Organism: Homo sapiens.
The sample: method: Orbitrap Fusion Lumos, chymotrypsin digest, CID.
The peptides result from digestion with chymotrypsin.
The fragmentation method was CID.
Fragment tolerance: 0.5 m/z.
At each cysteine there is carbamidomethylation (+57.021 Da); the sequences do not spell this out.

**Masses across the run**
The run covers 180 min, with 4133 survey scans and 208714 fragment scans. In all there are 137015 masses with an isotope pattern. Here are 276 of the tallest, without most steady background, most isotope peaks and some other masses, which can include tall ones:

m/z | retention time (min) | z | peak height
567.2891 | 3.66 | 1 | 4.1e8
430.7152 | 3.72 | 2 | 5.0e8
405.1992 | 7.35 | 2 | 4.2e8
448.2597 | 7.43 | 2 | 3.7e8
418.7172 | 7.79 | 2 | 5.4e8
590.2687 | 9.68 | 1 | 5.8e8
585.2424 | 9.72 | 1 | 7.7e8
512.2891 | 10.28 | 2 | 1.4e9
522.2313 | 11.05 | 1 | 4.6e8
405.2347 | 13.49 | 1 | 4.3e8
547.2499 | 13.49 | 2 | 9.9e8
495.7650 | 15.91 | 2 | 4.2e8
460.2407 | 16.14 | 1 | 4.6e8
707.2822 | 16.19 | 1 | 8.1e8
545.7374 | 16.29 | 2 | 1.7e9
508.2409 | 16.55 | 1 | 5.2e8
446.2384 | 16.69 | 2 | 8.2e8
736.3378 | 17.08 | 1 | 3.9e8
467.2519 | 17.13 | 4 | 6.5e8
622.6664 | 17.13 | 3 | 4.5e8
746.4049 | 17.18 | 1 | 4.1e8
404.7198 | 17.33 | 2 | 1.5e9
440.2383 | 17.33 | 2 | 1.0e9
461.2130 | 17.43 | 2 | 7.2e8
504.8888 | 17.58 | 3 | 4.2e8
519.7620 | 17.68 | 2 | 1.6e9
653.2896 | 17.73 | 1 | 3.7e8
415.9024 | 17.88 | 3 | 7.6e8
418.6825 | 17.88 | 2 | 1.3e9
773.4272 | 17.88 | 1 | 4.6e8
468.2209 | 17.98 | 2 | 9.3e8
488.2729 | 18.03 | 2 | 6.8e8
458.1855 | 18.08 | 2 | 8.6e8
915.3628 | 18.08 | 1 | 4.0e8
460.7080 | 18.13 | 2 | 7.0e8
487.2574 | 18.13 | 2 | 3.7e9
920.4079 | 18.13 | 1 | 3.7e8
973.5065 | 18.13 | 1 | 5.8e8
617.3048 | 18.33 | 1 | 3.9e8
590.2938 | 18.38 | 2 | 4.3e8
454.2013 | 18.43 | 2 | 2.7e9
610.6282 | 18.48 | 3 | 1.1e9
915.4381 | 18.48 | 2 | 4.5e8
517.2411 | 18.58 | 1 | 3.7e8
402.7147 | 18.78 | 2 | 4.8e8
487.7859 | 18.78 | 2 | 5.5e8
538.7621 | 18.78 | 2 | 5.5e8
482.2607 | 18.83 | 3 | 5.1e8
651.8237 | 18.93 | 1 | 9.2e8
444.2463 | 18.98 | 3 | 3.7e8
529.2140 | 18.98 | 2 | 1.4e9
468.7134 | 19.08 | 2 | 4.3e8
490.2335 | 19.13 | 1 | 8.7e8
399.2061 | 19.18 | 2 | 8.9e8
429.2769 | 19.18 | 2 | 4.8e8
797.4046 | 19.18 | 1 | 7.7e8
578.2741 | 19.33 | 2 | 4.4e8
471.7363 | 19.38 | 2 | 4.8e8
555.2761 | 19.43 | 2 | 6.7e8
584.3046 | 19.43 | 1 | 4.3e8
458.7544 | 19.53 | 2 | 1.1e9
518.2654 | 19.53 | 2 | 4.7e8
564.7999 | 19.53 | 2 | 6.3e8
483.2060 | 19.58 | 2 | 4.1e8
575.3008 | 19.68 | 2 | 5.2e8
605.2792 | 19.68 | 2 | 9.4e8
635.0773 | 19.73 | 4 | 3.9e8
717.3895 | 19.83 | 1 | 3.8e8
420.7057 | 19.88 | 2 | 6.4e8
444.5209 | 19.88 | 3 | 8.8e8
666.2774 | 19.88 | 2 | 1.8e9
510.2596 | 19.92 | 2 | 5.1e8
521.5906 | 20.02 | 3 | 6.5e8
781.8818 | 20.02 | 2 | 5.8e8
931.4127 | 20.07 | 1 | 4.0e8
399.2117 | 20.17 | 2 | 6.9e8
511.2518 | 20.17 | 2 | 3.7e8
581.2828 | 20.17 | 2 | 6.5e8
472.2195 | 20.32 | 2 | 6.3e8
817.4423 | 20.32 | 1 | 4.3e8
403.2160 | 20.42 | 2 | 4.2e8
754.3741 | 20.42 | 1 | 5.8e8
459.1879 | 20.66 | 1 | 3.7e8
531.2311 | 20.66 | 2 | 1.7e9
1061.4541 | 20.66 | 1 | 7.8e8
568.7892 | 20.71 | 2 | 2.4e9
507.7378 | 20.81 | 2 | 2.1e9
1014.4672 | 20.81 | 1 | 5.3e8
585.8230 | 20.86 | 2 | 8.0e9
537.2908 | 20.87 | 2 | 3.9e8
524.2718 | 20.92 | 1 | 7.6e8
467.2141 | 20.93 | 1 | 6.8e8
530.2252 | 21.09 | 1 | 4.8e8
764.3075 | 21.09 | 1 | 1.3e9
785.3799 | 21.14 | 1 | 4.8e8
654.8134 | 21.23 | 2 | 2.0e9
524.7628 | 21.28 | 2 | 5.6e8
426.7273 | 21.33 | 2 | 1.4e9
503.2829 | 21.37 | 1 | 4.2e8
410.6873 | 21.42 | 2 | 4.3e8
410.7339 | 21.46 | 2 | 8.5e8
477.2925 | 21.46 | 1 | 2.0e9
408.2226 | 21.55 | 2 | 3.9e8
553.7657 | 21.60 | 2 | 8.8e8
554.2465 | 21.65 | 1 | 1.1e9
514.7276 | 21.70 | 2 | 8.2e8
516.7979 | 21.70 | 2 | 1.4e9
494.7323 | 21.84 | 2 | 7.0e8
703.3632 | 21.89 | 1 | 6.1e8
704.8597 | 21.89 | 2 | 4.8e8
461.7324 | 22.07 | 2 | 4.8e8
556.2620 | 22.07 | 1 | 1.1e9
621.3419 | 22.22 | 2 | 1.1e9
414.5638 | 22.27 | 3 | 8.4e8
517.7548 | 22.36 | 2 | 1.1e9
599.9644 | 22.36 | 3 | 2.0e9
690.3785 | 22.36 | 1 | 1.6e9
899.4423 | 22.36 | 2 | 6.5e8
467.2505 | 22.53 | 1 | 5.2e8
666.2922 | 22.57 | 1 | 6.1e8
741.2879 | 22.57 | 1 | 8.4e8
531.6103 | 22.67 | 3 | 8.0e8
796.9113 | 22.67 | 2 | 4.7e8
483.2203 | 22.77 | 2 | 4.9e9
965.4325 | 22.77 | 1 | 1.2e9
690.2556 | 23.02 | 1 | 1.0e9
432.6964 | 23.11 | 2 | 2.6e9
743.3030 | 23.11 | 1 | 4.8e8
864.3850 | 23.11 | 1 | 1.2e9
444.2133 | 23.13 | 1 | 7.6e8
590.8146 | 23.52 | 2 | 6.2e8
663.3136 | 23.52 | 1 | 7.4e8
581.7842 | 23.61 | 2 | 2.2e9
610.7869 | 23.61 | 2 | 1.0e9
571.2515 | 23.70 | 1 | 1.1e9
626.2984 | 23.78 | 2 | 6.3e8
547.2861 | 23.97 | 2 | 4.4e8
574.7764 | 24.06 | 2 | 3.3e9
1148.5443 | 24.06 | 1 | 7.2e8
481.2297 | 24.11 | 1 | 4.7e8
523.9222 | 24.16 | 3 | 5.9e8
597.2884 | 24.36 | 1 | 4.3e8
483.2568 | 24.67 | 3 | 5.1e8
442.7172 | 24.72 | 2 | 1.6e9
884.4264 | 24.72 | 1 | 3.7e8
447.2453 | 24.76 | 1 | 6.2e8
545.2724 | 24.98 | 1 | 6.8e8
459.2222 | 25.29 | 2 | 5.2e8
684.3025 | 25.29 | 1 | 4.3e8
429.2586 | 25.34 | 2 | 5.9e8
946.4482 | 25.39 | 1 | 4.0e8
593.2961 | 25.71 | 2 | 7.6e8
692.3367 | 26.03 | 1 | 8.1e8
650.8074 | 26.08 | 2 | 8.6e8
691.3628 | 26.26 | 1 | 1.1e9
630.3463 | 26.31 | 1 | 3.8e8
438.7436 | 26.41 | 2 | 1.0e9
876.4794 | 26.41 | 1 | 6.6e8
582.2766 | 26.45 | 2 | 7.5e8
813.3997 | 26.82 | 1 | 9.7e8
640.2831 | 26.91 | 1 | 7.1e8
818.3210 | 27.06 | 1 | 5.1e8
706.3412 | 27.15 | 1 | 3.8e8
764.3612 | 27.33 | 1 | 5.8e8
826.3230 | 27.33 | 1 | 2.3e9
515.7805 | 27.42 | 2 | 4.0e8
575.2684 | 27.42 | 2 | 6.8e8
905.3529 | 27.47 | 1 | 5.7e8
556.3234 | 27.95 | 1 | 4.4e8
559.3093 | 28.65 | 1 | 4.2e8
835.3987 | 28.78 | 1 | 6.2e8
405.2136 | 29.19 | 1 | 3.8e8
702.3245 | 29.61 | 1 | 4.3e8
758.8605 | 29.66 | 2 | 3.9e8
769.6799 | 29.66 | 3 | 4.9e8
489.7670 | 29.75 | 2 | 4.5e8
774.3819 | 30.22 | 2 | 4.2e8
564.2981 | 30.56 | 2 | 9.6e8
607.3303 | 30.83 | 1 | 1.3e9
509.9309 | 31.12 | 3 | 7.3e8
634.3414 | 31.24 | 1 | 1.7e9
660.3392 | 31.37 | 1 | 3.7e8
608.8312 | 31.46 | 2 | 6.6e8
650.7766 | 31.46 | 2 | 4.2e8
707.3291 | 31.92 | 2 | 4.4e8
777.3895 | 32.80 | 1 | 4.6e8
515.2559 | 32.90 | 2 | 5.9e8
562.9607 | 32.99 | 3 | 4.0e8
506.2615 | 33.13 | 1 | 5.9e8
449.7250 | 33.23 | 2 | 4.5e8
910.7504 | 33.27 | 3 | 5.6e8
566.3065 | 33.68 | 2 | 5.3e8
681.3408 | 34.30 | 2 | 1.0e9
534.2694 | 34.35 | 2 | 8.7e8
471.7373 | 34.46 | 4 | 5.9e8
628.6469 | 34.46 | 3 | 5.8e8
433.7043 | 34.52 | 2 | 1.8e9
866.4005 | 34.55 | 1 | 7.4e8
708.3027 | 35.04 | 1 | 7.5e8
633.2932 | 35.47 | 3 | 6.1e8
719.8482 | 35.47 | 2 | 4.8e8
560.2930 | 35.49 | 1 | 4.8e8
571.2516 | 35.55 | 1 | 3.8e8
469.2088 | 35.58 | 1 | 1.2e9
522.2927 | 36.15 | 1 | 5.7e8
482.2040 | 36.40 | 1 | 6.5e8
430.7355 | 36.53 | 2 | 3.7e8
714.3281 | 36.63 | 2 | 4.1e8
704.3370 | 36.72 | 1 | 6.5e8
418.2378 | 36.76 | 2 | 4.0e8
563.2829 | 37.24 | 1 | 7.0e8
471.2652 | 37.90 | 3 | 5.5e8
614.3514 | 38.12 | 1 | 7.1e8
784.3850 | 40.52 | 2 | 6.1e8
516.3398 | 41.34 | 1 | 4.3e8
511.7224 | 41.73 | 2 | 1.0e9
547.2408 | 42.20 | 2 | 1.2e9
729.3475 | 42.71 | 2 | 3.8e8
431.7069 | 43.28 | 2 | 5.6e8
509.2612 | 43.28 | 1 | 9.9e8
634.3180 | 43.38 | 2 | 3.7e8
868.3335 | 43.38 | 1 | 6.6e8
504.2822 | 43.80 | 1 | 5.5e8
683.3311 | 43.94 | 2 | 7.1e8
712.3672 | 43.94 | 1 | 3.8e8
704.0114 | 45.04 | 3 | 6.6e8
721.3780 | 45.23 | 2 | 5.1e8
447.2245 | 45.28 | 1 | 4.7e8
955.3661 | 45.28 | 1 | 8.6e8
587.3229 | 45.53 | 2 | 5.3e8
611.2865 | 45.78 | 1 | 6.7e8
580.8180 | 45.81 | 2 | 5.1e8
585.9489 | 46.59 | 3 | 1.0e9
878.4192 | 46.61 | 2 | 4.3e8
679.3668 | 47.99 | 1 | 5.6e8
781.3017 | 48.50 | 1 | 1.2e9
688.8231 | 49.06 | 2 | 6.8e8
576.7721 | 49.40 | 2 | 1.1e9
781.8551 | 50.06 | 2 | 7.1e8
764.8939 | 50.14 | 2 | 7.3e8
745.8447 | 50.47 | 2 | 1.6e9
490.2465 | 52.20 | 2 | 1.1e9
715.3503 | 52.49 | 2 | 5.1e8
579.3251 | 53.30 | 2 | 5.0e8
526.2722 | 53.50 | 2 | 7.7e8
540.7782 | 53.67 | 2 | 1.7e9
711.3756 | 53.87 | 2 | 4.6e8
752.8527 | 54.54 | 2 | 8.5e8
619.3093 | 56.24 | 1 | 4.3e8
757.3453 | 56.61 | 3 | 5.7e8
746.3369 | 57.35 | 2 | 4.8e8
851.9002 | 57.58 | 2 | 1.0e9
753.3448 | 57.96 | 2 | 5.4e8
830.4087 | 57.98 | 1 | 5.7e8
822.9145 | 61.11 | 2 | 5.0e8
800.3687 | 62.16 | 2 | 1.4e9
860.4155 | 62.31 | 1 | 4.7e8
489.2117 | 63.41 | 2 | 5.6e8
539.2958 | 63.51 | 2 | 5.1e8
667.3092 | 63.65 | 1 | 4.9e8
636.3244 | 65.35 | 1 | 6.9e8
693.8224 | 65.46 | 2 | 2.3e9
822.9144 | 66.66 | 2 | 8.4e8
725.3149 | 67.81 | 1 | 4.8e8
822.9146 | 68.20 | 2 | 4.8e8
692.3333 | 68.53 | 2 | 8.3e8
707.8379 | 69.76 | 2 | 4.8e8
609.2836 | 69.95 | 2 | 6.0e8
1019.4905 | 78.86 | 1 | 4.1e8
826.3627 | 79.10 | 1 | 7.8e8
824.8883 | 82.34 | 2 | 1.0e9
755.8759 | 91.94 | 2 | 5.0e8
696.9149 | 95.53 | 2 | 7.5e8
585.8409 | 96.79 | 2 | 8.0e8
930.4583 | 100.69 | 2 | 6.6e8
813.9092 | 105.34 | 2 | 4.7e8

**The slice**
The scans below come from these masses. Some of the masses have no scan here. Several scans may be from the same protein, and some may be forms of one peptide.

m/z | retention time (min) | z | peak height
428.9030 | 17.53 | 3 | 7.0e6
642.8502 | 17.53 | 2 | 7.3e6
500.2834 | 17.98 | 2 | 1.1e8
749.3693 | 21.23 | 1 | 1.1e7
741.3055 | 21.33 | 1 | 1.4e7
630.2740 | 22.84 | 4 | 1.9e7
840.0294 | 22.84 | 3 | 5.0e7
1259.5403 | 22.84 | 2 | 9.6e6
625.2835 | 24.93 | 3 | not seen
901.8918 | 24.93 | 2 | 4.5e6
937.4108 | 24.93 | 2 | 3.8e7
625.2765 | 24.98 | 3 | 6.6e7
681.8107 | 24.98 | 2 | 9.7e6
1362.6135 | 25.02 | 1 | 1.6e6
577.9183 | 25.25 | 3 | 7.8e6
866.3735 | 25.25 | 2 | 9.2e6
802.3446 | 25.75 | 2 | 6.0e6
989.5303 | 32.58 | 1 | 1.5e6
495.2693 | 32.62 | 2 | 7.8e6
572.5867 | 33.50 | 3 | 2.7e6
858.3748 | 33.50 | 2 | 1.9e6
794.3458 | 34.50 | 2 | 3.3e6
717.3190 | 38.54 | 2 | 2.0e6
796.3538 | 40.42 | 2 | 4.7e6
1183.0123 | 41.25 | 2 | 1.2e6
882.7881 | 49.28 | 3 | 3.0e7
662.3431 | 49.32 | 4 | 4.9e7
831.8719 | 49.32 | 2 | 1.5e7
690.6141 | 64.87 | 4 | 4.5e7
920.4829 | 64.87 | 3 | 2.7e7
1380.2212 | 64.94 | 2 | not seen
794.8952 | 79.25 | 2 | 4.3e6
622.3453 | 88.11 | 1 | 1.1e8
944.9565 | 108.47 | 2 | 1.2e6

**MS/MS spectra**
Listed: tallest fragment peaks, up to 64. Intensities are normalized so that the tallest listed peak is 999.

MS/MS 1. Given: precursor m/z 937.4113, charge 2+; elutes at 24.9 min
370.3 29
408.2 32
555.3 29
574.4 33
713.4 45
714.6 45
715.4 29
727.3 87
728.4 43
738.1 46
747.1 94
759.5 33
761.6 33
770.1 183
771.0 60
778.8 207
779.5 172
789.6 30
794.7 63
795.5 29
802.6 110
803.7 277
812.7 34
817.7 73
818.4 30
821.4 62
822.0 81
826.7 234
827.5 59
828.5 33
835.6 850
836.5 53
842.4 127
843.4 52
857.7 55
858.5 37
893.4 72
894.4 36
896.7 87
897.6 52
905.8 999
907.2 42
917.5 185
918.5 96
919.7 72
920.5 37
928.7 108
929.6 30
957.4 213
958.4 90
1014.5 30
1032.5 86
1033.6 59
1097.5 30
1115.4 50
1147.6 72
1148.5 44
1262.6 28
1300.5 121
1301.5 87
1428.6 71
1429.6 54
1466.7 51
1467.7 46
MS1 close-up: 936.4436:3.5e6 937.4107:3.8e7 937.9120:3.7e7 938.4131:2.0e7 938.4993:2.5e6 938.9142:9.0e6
Likeliest peptide: AAQHGM[Oxidation]DDDGTGQKQIW, 99%
Explained peaks: 408.2 b4, 574.4 y4, 727.3 b7, 728.4 b7 isotope, 759.5 y6, 778.8 b15^2+, 802.6 y14^2+, 835.6 b16^2+, 842.4 b8, 843.4 b8 isotope, 917.5 y8, 918.5 y8 isotope, 928.7 precursor-H2O^2+, 957.4 b9, 958.4 b9 isotope, 1032.5 y9, 1033.6 y9 isotope, 1097.5 b11-H2O, 1115.4 b11, 1147.6 y10, 1148.5 y10 isotope, 1262.6 y11, 1300.5 b13, 1301.5 b13 isotope, 1428.6 b14, 1429.6 b14 isotope, 1466.7 y13, 1467.7 y13 isotope

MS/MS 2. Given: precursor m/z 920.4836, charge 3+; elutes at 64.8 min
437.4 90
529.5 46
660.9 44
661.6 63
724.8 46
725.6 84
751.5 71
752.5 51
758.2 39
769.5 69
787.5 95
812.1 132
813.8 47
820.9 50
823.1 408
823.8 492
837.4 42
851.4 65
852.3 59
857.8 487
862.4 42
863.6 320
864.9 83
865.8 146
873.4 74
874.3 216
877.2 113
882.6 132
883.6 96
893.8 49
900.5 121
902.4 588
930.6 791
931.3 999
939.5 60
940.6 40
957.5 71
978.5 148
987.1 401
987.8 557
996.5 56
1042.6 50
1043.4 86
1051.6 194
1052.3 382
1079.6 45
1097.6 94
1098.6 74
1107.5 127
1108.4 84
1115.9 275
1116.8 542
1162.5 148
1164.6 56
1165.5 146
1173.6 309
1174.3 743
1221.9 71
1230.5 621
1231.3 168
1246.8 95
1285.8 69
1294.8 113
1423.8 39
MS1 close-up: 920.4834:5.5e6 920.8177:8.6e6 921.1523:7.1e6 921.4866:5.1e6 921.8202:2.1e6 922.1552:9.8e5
Likeliest peptide: TAQLDEELGGTPVQSRVVQGKEPAHL, 99%
Explained peaks: 437.4 y4, 660.9 y12^2+, 724.8 y13^2+, 751.5 y7, 787.5 b7, 823.1 y15^2+, 862.4 y8-NH3, 863.6 y24^3+, 864.9 y16-NH3^2+ or y16-H2O^2+, 873.4 y16^2+, 882.6 b17-H2O^2+, 900.5 b8, 902.4 y17^2+, 930.6 y18^2+, 939.5 b9-H2O, 940.6 b9-H2O isotope, 957.5 b9, 978.5 y9, 987.1 y19^2+, 1042.6 y20-H2O^2+, 1051.6 y20^2+, 1097.6 b21^2+ or b11-H2O, 1115.9 y21^2+, 1162.5 b22^2+, 1164.6 y22-H2O^2+, 1173.6 y22^2+, 1230.5 y23^2+

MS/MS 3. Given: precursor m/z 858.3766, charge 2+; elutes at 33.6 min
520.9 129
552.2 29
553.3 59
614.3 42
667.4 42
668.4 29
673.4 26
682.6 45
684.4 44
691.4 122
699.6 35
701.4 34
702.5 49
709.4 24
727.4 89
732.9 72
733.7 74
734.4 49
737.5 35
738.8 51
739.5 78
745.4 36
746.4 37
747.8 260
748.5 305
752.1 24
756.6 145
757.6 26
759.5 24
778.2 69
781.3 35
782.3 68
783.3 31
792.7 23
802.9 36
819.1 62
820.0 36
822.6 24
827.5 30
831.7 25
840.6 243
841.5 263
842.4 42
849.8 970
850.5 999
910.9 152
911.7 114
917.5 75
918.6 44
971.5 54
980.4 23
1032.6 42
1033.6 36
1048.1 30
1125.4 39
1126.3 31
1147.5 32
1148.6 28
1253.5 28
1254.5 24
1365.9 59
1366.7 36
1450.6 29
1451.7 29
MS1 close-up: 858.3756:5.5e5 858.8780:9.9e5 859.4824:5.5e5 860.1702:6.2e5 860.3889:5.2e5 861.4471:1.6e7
Relative to scan 1, the neutral mass is about 158.07 Da lighter. Recurring here: that scan's y6, y8, y9 and y10. Moved by the same mass, divided by the ion's charge: that scan's b16^2+ to 756.6 (b14^2+ here).
Likeliest peptide: QHGMDDDGTGQKQIW, 99%
Explained peaks: 552.2 b5-NH3, 702.5 y5, 756.6 b14^2+, 759.5 y6, 781.3 b7-H2O, 782.3 b7-NH3, 783.3 b7-NH3 isotope, 849.8 precursor-H2O^2+, 917.5 y8, 918.6 y8 isotope, 1032.6 y9, 1125.4 b11-NH3, 1126.3 b11-NH3 isotope, 1147.5 y10, 1148.6 y10 isotope, 1253.5 b12-NH3, 1254.5 b12-NH3 isotope, 1450.6 y13, 1451.7 y13 isotope

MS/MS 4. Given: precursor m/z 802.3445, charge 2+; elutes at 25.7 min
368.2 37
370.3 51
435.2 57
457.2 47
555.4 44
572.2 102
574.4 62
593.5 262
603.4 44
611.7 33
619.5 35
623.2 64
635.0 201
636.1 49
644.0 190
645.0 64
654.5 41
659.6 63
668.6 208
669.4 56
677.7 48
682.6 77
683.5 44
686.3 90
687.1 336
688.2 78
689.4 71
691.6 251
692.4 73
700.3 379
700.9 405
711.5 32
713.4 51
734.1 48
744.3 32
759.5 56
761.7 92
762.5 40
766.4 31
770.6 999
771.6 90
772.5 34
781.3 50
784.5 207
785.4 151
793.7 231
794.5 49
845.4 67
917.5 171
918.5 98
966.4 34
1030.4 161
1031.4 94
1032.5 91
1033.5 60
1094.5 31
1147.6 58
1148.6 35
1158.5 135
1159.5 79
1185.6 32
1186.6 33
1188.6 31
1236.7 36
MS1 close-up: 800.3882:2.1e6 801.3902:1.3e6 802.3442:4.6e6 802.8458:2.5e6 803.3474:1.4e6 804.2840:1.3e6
Compared with scan 1, the neutral mass is about 270.13 Da lighter. Recurring here: scan 1's y4, y6, y8, y9 and y10. Shifted by that mass: scan 1's b7 to 457.2 (b4 here), b8 to 572.2 (b5 here), b9 to 687.1 (b6 here), b11 to 845.4 (b8 here), b13 to 1030.4 (b10 here).
Likeliest peptide: HGM[Oxidation]DDDGTGQKQIW, 99%
Explained peaks: 457.2 b4, 572.2 b5, 574.4 y4, 644.0 b12^2+, 687.1 b6, 688.2 b6 isotope, 700.3 b13^2+, 744.3 b7, 759.5 y6, 793.7 precursor-H2O^2+, 845.4 b8, 917.5 y8, 918.5 y8 isotope, 1030.4 b10, 1031.4 b10 isotope, 1032.5 y9, 1033.5 y9 isotope, 1147.6 y10, 1148.6 y10 isotope, 1158.5 b11, 1159.5 b11 isotope

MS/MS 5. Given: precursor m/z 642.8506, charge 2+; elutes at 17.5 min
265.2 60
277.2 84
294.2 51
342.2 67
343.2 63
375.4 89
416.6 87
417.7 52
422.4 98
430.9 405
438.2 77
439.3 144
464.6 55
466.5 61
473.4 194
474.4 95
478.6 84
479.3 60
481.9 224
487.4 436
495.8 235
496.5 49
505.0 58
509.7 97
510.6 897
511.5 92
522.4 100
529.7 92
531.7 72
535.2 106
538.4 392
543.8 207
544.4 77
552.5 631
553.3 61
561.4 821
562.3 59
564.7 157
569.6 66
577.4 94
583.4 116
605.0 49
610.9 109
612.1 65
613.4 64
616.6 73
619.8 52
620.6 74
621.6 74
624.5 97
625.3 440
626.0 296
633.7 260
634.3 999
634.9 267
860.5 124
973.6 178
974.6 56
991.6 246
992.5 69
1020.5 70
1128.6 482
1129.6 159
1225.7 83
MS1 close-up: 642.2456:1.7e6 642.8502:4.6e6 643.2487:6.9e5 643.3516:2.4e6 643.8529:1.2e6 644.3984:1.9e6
Likeliest peptide: RHGGRQGQIIY, 95%
Explained peaks: 277.2 b2-NH3 or y2-H2O, 294.2 b2, 375.4 b7^2+, 439.3 y7^2+ or b8^2+, 552.5 b10^2+, 634.3 precursor-H2O^2+, 860.5 b8-NH3 or y7-NH3, 973.6 b9-NH3 or y9-H2O, 991.6 y9, 992.5 y9 isotope, 1128.6 y10, 1129.6 y10 isotope

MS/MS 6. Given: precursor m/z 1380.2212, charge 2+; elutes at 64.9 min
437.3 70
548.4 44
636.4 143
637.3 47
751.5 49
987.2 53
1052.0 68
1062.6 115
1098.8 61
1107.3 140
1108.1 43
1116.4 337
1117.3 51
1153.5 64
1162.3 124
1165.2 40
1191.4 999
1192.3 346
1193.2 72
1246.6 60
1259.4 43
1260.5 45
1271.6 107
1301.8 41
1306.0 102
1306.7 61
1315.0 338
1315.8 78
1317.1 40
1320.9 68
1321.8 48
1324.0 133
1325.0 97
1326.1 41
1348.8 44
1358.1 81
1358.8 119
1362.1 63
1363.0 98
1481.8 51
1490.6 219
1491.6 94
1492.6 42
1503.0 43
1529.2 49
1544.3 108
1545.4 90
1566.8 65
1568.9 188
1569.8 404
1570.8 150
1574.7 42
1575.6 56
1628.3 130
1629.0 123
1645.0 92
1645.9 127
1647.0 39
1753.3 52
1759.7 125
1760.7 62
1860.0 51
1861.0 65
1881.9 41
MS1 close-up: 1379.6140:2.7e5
Same neutral mass as scan 2, in a different charge state and at about the same time. The peaks in common include scan 2's b22^2+, y4, y7 and y19^2+.
Likeliest peptide: TAQLDEELGGTPVQSRVVQGKEPAHL, 90%
Explained peaks: 437.3 y4, 548.4 y5-H2O, 751.5 y7, 987.2 y19^2+, 1107.3 y21-H2O^2+, 1116.4 y21^2+, 1162.3 b22^2+, 1315.0 b25^2+, 1320.9 y12, 1321.8 y12 isotope, 1645.0 y15, 1860.0 y18, 1861.0 y18 isotope

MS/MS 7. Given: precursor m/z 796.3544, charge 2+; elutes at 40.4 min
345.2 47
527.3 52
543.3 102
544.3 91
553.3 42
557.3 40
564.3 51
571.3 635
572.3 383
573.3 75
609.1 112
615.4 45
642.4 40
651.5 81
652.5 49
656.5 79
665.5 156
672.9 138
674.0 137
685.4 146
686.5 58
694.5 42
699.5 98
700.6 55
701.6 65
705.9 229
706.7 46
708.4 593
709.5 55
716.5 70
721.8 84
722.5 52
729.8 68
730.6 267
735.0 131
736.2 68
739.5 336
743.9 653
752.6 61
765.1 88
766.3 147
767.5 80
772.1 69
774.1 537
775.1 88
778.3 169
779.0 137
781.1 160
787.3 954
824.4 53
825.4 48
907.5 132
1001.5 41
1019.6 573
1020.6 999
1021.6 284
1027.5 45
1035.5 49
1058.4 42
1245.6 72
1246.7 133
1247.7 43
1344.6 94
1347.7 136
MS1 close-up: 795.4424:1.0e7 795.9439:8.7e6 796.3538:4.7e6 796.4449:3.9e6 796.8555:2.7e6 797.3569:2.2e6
Likeliest peptide: NWQGAQSTQDEVAAS, 90%
Explained peaks: 557.3 b5, 685.4 b6, 686.5 b6 isotope, 787.3 precursor-H2O^2+, 907.5 y9, 1001.5 b9, 1035.5 y10, 1245.6 b11, 1344.6 b12

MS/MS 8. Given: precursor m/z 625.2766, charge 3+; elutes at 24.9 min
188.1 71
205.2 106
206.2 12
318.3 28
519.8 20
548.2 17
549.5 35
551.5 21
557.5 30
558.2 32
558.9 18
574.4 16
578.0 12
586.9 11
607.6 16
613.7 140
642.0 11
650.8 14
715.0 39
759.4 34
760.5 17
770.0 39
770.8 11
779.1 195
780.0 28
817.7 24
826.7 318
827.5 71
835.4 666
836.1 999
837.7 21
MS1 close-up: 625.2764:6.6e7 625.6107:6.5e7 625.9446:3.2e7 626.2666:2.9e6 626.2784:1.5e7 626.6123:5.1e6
The same neutral mass as scan 1, at another charge and at about the same time. Recurring here: scan 1's b15^2+, b16^2+ and y6.
Likeliest peptide: AAQHGM[Oxidation]DDDGTGQKQIW, 90%
Explained peaks: 205.2 y1, 318.3 y2, 519.8 b15^3+, 558.2 b11^2+, 715.0 b14^2+, 759.4 y6, 760.5 y6 isotope, 770.0 b15-H2O^2+, 779.1 b15^2+, 826.7 b16-H2O^2+, 835.4 b16^2+

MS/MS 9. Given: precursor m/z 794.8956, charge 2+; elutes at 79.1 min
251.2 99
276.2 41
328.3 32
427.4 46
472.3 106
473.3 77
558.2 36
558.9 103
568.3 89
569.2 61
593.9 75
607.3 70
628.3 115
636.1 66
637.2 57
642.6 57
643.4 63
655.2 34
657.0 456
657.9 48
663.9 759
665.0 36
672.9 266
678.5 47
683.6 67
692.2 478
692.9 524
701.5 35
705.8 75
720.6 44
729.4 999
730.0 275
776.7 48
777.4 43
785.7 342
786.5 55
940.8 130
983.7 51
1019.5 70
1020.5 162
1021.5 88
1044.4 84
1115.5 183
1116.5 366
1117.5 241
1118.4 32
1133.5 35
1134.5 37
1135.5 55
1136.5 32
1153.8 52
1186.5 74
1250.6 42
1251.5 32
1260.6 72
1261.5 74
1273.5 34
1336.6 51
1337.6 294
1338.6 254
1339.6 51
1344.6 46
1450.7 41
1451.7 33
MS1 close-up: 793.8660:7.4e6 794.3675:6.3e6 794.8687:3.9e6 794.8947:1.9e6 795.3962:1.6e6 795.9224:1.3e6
Likeliest peptide: QGAQSTQDEVAASAIL, 90%
Explained peaks: 472.3 b5, 701.5 b7, 785.7 precursor-H2O^2+, 1044.4 b10, 1115.5 b11, 1273.5 b13, 1344.6 b14

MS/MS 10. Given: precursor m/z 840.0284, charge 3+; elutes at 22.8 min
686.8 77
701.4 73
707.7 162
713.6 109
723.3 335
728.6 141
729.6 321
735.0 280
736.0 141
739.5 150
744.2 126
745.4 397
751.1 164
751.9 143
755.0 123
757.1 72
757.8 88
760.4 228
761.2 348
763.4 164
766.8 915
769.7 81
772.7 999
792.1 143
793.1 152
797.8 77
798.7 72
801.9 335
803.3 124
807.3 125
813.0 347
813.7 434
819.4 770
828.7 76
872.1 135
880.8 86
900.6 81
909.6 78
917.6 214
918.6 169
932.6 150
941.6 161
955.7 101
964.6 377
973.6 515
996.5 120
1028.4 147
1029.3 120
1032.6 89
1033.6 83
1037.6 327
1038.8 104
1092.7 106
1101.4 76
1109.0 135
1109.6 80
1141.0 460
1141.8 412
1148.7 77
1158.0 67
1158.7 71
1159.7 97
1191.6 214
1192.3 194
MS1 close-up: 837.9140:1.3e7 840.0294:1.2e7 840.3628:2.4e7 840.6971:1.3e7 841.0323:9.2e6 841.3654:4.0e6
Likeliest peptide: HTSTAM[Oxidation]AAQHGM[Oxidation]DDDGTGQKQIW, 85%
Explained peaks: 917.6 y8, 1032.6 y9, 1109.6 b11, 1148.7 b22-H2O^2+

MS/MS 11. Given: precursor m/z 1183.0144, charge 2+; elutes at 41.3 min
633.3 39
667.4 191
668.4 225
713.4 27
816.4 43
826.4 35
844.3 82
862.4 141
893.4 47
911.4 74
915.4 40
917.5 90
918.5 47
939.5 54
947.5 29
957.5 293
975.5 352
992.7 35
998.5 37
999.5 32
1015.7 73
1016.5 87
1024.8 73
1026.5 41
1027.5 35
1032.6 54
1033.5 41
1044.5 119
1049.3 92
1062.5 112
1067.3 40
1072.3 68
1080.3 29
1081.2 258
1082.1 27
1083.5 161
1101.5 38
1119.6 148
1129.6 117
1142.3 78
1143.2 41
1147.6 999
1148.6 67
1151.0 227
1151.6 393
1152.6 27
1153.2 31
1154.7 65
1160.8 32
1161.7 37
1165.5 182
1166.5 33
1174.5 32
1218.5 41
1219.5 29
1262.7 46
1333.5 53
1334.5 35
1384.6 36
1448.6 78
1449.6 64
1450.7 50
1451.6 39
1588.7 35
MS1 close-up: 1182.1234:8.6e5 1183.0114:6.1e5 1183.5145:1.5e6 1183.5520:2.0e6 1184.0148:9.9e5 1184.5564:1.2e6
Compared with scan 1, the neutral mass is about 491.21 Da heavier. Recurring here: that scan's y8, y9, y10 and y11. Moved by the same mass, divided by the ion's charge: that scan's b7 to 1218.5 (b12 here), b8 to 1333.5 (b13 here), b9 to 1448.6 (b14 here), b16^2+ to 1081.2 (b21^2+ here).
Likeliest peptide: TSTAM[Oxidation]AAQHGMDDDGTGQKQIW, 90%
Explained peaks: 667.4 b13^2+, 915.4 b9, 917.5 y8, 918.5 y8 isotope, 1032.6 y9, 1033.5 y9 isotope, 1081.2 b21^2+, 1129.6 y10-H2O, 1147.6 y10, 1148.6 y10 isotope, 1218.5 b12, 1219.5 b12 isotope, 1262.7 y11, 1333.5 b13, 1334.5 b13 isotope, 1448.6 b14, 1449.6 b14 isotope, 1588.7 b16-H2O

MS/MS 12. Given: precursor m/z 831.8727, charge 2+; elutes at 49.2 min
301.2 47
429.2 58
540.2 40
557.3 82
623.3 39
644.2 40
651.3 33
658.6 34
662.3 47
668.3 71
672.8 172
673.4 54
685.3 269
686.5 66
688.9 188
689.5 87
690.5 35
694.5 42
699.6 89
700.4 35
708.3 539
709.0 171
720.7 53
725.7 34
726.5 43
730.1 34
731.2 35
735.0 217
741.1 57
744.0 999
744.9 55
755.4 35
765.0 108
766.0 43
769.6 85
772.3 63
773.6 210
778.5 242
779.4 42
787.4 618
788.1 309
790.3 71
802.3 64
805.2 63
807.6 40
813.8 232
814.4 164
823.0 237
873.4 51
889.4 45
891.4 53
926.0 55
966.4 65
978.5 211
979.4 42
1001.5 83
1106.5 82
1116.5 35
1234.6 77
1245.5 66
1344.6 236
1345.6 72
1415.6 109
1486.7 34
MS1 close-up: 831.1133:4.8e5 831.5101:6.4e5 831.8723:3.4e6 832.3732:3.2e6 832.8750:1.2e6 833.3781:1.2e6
Relative to scan 7, this peptide measures about 71.04 Da heavier. Shared peaks include that scan's b5, b6, b9, b11 and b12. Shifted by that mass: that scan's y9 to 978.5 (y10 here), y10 to 1106.5 (y11 here).
Likeliest peptide: NWQGAQSTQDEVAASA, 99%
Explained peaks: 429.2 b3, 540.2 b5-NH3, 557.3 b5, 644.2 y7-H2O, 662.3 y7, 668.3 b6-NH3, 685.3 b6, 686.5 b6 isotope, 755.4 b7-NH3, 790.3 y8, 823.0 precursor-H2O^2+, 891.4 y9, 978.5 y10, 979.4 y10 isotope, 1001.5 b9, 1106.5 y11, 1116.5 b10, 1234.6 y13, 1245.5 b11, 1344.6 b12, 1415.6 b13, 1486.7 b14

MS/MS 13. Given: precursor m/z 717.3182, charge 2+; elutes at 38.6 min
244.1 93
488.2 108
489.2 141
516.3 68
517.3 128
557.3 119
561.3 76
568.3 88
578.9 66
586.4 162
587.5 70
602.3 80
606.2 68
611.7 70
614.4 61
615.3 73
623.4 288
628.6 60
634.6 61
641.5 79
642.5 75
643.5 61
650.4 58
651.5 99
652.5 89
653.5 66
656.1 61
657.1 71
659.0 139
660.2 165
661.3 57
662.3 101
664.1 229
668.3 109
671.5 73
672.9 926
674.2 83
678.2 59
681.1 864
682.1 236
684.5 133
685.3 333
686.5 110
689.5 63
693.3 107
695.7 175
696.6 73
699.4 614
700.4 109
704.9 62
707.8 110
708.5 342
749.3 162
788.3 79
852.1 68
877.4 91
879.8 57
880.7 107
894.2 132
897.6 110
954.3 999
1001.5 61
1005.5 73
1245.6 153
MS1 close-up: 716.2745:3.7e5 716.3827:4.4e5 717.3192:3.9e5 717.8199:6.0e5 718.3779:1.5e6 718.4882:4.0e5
Relative to scan 7, the neutral mass is about 158.07 Da lighter. Recurring here: that scan's b5, b6, b9 and b11. Moved by the same mass: scan 7's y9 to 749.3 (y7 here), y10 to 877.4 (y8 here).
Likeliest peptide: NWQGAQSTQDEVA, 90%
Explained peaks: 557.3 b5, 561.3 y5, 662.3 y6, 668.3 b6-NH3, 685.3 b6, 686.5 b6 isotope, 708.5 precursor-H2O^2+, 749.3 y7, 877.4 y8, 1001.5 b9, 1005.5 y10, 1245.6 b11

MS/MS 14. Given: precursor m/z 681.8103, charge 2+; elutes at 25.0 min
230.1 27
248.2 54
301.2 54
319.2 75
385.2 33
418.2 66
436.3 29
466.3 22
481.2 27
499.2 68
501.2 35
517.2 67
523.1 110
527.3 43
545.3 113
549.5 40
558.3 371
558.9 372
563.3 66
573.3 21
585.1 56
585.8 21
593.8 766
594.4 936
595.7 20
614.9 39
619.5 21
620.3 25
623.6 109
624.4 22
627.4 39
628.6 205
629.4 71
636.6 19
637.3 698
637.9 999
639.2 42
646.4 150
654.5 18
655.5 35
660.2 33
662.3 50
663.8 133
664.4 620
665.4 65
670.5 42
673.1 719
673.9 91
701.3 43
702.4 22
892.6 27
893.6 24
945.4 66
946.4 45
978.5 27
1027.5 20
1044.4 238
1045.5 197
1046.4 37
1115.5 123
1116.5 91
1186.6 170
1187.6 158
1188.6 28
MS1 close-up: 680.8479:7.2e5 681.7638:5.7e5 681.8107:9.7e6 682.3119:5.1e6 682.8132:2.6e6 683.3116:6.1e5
Compared with scan 9, this peptide measures about 226.17 Da lighter. Shared peaks include scan 9's b7, b10 and b11.
Likeliest peptide: QGAQSTQDEVAASA, 90%
Explained peaks: 230.1 y3-H2O, 248.2 y3, 301.2 y4-H2O, 319.2 y4, 385.2 b4, 418.2 y5, 545.3 a6, 573.3 b6, 662.3 y7, 673.1 precursor-H2O^2+, 701.3 b7, 702.4 b7 isotope, 945.4 b9, 946.4 b9 isotope, 978.5 y10, 1027.5 b10-NH3, 1044.4 b10, 1045.5 b10 isotope, 1115.5 b11, 1116.5 b11 isotope, 1186.6 b12, 1187.6 b12 isotope

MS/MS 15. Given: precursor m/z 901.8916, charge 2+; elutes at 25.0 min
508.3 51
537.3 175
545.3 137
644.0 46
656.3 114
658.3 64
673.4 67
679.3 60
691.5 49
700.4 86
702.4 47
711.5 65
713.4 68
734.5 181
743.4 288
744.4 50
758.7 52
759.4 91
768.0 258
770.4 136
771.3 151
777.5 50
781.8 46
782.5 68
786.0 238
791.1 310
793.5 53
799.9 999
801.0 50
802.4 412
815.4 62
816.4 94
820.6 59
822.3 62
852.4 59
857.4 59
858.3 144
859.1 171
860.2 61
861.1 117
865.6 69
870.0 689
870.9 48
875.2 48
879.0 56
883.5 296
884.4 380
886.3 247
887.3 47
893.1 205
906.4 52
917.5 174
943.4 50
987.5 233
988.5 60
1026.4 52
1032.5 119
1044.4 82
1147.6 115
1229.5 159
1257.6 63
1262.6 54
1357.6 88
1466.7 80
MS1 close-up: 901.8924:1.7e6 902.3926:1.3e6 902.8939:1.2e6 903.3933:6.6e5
Compared with scan 1, this peptide measures about 71.04 Da lighter. The two peak together, so the shorter may have broken off the longer in the ion source. Shared peaks include scan 1's y6, y8, y9, y10, y11, y13 and y14^2+. Shifted by that mass: scan 1's b7 to 656.3 (b6 here), b8 to 771.3 (b7 here), b9 to 886.3 (b8 here), b11 to 1044.4 (b10 here), b13 to 1229.5 (b12 here).
Likeliest peptide: AQHGM[Oxidation]DDDGTGQKQIW, 99%
Explained peaks: 656.3 b6, 702.4 y5, 743.4 a7 or b14^2+, 759.4 y6, 771.3 b7, 791.1 b15-H2O^2+, 799.9 b15^2+, 802.4 y14^2+, 858.3 a8, 886.3 b8, 887.3 b8 isotope, 893.1 precursor-H2O^2+, 917.5 y8, 943.4 b9, 1026.4 b10-H2O, 1032.5 y9, 1044.4 b10, 1147.6 y10, 1229.5 b12, 1262.6 y11, 1357.6 b13, 1466.7 y13

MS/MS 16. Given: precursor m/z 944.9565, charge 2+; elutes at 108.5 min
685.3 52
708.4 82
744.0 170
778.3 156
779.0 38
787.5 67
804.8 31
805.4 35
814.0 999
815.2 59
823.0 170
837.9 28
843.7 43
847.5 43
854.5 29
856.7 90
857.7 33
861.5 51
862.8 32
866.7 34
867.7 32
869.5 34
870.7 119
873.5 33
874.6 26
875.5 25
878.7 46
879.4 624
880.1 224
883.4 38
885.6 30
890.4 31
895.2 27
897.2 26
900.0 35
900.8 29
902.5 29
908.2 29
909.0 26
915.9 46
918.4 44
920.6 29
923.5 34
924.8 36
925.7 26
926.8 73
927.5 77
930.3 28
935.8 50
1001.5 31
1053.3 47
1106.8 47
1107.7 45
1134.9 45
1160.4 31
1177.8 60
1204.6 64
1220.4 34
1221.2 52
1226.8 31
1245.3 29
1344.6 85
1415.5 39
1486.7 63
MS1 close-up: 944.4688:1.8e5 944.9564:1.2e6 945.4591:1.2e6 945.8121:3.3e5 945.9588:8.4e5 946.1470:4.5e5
Compared with scan 12, the neutral mass is about 226.17 Da heavier. Shared peaks include that scan's b6, b9, b12, b13 and b14. Moved by the same mass: scan 12's y10 to 1204.6 (y12 here).
Likeliest peptide: NWQGAQSTQDEVAASAIL, 90%
Explained peaks: 685.3 b6, 873.5 b8, 1001.5 b9, 1204.6 y12, 1344.6 b12, 1415.5 b13, 1486.7 b14

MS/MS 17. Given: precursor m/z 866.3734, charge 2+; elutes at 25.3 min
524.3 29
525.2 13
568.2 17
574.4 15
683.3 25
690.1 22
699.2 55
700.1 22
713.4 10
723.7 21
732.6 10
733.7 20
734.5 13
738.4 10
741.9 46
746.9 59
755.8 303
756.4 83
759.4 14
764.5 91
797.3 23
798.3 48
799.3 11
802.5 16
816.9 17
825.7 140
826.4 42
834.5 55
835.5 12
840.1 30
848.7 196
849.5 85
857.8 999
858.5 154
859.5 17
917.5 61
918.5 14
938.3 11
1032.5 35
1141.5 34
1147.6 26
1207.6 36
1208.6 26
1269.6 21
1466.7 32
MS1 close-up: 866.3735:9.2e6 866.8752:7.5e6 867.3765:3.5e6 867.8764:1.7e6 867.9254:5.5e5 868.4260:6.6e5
Against scan 3, this peptide measures about 15.99 Da heavier. Recurring here: that scan's y8, y9 and y10. Shifted by that mass, divided by the ion's charge: that scan's b14^2+ to 764.5, y13 to 1466.7.
Likeliest peptide: QHGM[Oxidation]DDDGTGQKQIW, 99%
Explained peaks: 574.4 y4, 683.3 b6-NH3, 764.5 b14^2+, 797.3 b7-H2O, 798.3 b7-NH3, 799.3 b7-NH3 isotope, 857.8 precursor-H2O^2+, 917.5 y8, 918.5 y8 isotope, 1032.5 y9, 1141.5 b11-NH3, 1147.6 y10, 1269.6 b12-NH3, 1466.7 y13

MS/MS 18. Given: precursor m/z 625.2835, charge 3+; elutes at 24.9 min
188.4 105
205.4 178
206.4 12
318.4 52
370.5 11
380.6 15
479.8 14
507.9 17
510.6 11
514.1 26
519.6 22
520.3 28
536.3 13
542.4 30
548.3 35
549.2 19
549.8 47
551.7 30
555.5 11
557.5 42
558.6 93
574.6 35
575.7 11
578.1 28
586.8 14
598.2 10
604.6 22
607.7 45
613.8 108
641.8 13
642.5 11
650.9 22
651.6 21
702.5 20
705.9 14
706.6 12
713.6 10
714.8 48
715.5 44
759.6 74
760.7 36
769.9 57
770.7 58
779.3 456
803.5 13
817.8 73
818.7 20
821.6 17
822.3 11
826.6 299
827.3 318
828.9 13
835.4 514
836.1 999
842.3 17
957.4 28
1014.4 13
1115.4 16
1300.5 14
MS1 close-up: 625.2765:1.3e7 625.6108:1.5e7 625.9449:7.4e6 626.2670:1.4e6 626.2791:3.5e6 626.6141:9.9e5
The same neutral mass as scan 1, at another charge and at about the same time. Shared peaks include that scan's b9, b15^2+, b16^2+ and y6.
Likeliest peptide: AAQHGM[Oxidation]DDDGTGQKQIW, 90%
Explained peaks: 188.4 y1-NH3, 205.4 y1, 318.4 y2, 558.6 b11^2+, 650.9 b13^2+, 702.5 y5, 714.8 b14^2+, 759.6 y6, 760.7 y6 isotope, 779.3 b15^2+, 826.6 b16-H2O^2+, 835.4 b16^2+, 957.4 b9

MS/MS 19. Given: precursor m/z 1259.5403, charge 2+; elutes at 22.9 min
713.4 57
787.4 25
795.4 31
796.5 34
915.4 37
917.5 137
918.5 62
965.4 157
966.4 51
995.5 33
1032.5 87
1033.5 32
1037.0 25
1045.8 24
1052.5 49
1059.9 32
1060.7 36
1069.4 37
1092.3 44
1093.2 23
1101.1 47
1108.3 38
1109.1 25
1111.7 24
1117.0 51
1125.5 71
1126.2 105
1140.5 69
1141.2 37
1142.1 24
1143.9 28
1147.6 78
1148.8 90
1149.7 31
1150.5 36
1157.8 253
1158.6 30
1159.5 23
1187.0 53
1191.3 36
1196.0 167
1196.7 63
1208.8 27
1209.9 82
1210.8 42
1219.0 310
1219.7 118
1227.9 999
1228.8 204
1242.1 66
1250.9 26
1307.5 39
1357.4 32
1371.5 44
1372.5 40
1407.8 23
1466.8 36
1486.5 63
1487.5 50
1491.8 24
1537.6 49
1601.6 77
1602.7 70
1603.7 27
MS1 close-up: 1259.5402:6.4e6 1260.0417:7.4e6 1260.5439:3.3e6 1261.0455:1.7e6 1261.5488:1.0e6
Relative to scan 11, the neutral mass is about 153.05 Da heavier. Shared peaks include that scan's y8, y9 and y10. Moved by the same mass, divided by the ion's charge: that scan's b12 to 1371.5 (b13 here), b13 to 1486.5 (b14 here), b14 to 1601.6 (b15 here), b21^2+ to 1157.8 (b22^2+ here).
Likeliest peptide: HTSTAM[Oxidation]AAQHGM[Oxidation]DDDGTGQKQIW, 99%
Explained peaks: 787.4 b8, 915.4 b9, 917.5 y8, 918.5 y8 isotope, 1032.5 y9, 1033.5 y9 isotope, 1052.5 b10, 1140.5 y21^2+, 1147.6 y10, 1157.8 b22^2+, 1371.5 b13, 1372.5 b13 isotope, 1486.5 b14, 1487.5 b14 isotope, 1601.6 b15, 1602.7 b15 isotope

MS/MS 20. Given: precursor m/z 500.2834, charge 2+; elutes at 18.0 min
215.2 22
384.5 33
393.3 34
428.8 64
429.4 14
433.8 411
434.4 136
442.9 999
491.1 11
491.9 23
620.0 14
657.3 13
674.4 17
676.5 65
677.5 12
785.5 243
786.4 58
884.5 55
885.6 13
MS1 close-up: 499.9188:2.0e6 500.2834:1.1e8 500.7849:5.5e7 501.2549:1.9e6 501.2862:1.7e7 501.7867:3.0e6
Likeliest peptide: RIEGSNKVP, 80%
Explained peaks: 215.2 y2, 393.3 b7^2+, 433.8 b8-H2O^2+, 442.9 b8^2+, 657.3 b6, 785.5 b7, 786.4 b7 isotope, 884.5 b8, 885.6 b8 isotope

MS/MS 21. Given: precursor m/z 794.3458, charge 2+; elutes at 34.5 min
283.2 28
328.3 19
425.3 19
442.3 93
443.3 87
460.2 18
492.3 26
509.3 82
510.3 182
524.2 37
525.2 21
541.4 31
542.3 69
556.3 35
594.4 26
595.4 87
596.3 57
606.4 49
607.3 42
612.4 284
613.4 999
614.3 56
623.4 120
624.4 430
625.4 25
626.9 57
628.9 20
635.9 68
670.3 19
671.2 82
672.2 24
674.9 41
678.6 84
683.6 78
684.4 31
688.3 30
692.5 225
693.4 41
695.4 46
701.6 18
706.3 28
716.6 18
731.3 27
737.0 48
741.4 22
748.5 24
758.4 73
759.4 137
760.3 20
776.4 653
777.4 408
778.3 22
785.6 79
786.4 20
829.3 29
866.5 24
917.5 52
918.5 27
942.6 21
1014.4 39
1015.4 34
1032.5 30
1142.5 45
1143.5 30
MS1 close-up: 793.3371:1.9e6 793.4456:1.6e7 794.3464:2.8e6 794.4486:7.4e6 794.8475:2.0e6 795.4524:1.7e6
Against scan 4, the neutral mass is about 16.00 Da lighter. Recurring here: that scan's y6, y8 and y9. Shifted by that mass, divided by the ion's charge: scan 4's b6 to 671.2, b8 to 829.3, b10 to 1014.4, b11 to 1142.5, b13^2+ to 692.5.
Likeliest peptide: HGMDDDGTGQKQIW, 99%
Explained peaks: 671.2 b6, 672.2 b6 isotope, 692.5 b13^2+, 741.4 y6-H2O, 759.4 y6, 760.3 y6 isotope, 829.3 b8, 917.5 y8, 918.5 y8 isotope, 1014.4 b10, 1032.5 y9, 1142.5 b11, 1143.5 b11 isotope

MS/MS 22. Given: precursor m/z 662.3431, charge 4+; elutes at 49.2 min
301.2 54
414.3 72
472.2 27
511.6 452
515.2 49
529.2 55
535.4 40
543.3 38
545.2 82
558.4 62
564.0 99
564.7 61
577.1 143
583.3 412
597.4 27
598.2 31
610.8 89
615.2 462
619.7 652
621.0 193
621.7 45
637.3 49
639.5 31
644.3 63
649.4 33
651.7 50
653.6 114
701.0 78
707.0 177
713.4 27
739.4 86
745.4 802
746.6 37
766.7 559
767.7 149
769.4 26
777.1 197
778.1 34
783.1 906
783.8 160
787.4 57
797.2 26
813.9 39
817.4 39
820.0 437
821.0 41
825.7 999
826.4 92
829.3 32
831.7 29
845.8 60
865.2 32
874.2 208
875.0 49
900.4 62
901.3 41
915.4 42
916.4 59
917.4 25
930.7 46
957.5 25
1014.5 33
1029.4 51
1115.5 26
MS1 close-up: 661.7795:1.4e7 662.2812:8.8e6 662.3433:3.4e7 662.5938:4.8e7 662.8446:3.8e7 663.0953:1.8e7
Against scan 2, the neutral mass is about 113.09 Da lighter. Shared peaks include scan 2's b7, b8 and b9. Shifted by that mass, divided by the ion's charge: that scan's y15^2+ to 766.7 (y14^2+ here), y18^2+ to 874.2 (y17^2+ here), y19^2+ to 930.7 (y18^2+ here), y24^3+ to 825.7 (y23^3+ here).
Likeliest peptide: TAQLDEELGGTPVQSRVVQGKEPAH, 90%
Explained peaks: 301.2 b3, 414.3 b4, 511.6 y14^3+, 529.2 b5, 545.2 y15^3+, 564.0 y16^3+, 577.1 y17-H2O^3+, 583.3 y17^3+, 621.0 y18^3+, 707.0 y20^3+, 745.4 y21^3+, 766.7 y14^2+, 777.1 y22-H2O^3+ or y22-NH3^3+, 783.1 y22^3+, 787.4 b7, 825.7 y23^3+, 874.2 y17^2+, 900.4 b8, 901.3 b8 isotope, 930.7 y18^2+, 957.5 b9, 1014.5 b10, 1115.5 b11

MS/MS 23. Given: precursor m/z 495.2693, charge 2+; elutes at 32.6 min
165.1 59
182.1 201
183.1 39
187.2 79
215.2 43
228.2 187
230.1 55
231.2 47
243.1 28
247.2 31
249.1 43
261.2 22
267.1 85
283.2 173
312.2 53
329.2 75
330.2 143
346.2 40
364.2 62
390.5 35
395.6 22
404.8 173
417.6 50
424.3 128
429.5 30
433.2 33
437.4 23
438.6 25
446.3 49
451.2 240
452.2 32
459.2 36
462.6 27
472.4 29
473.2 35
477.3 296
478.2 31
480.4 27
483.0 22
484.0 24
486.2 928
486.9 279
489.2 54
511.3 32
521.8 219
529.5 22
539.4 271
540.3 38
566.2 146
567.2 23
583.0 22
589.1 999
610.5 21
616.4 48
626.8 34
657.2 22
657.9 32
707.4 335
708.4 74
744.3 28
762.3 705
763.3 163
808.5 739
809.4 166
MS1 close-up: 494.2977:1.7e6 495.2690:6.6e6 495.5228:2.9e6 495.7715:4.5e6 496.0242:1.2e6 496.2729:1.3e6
Likeliest peptide: KVPVDPATY, 99%
Explained peaks: 182.1 y1, 228.2 b2, 283.2 y2, 404.8 b8^2+, 424.3 b4, 433.2 y4-H2O, 451.2 y4, 452.2 y4 isotope, 486.2 precursor-H2O^2+, 539.4 b5, 540.3 b5 isotope, 566.2 y5, 567.2 y5 isotope, 707.4 b7, 708.4 b7 isotope, 744.3 y7-H2O, 762.3 y7, 763.3 y7 isotope, 808.5 b8, 809.4 b8 isotope

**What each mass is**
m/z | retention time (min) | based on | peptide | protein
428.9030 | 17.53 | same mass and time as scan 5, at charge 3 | RHGGRQGQIIY | GSN
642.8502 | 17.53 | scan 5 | RHGGRQGQIIY | GSN
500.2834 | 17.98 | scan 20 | RIEGSNKVP (uncertain) | GSN, if the peptide is right
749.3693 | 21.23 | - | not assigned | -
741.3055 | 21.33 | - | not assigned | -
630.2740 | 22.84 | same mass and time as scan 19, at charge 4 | HTSTAM[Oxidation]AAQHGM[Oxidation]DDDGTGQKQIW | GSN
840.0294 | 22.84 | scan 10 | HTSTAM[Oxidation]AAQHGM[Oxidation]DDDGTGQKQIW | GSN
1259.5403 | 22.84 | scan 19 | HTSTAM[Oxidation]AAQHGM[Oxidation]DDDGTGQKQIW | GSN
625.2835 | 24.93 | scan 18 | AAQHGM[Oxidation]DDDGTGQKQIW | GSN
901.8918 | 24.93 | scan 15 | AQHGM[Oxidation]DDDGTGQKQIW | GSN
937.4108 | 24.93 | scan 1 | AAQHGM[Oxidation]DDDGTGQKQIW | GSN
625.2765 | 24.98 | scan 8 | AAQHGM[Oxidation]DDDGTGQKQIW | GSN
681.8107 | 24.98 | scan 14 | QGAQSTQDEVAASA | GSN
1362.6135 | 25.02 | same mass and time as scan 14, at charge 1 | QGAQSTQDEVAASA | GSN
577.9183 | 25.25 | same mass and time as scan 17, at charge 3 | QHGM[Oxidation]DDDGTGQKQIW | GSN
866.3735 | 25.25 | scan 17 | QHGM[Oxidation]DDDGTGQKQIW | GSN
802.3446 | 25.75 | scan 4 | HGM[Oxidation]DDDGTGQKQIW | GSN
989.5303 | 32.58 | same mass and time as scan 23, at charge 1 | KVPVDPATY | GSN
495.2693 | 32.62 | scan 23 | KVPVDPATY | GSN
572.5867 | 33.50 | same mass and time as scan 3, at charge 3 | QHGMDDDGTGQKQIW | GSN
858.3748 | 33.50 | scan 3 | QHGMDDDGTGQKQIW | GSN
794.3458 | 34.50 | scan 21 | HGMDDDGTGQKQIW | GSN
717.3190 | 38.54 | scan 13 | NWQGAQSTQDEVA | GSN
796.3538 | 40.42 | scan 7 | NWQGAQSTQDEVAAS | GSN
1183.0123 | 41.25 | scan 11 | TSTAM[Oxidation]AAQHGMDDDGTGQKQIW | GSN
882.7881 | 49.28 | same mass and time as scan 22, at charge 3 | TAQLDEELGGTPVQSRVVQGKEPAH | GSN
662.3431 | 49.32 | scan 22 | TAQLDEELGGTPVQSRVVQGKEPAH | GSN
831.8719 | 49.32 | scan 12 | NWQGAQSTQDEVAASA | GSN
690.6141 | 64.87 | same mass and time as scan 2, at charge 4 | TAQLDEELGGTPVQSRVVQGKEPAHL | GSN
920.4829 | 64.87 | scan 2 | TAQLDEELGGTPVQSRVVQGKEPAHL | GSN
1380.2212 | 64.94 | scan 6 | TAQLDEELGGTPVQSRVVQGKEPAHL | GSN
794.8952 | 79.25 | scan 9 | QGAQSTQDEVAASAIL | GSN
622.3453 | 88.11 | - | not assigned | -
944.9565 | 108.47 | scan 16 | NWQGAQSTQDEVAASAIL | GSN

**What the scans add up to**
- Scans 1, 2, 3, 4, 5, 6, 7, 8, 9, 10, 11, 12, 13, 14, 15, 16, 17, 18, 19, 21, 22 and 23: 16 peptides of Gelsolin (GSN, P06396). These scans cover residues 428-450, 457-465 and 481-535 of its 782 residues. Scan 20 may belong here too.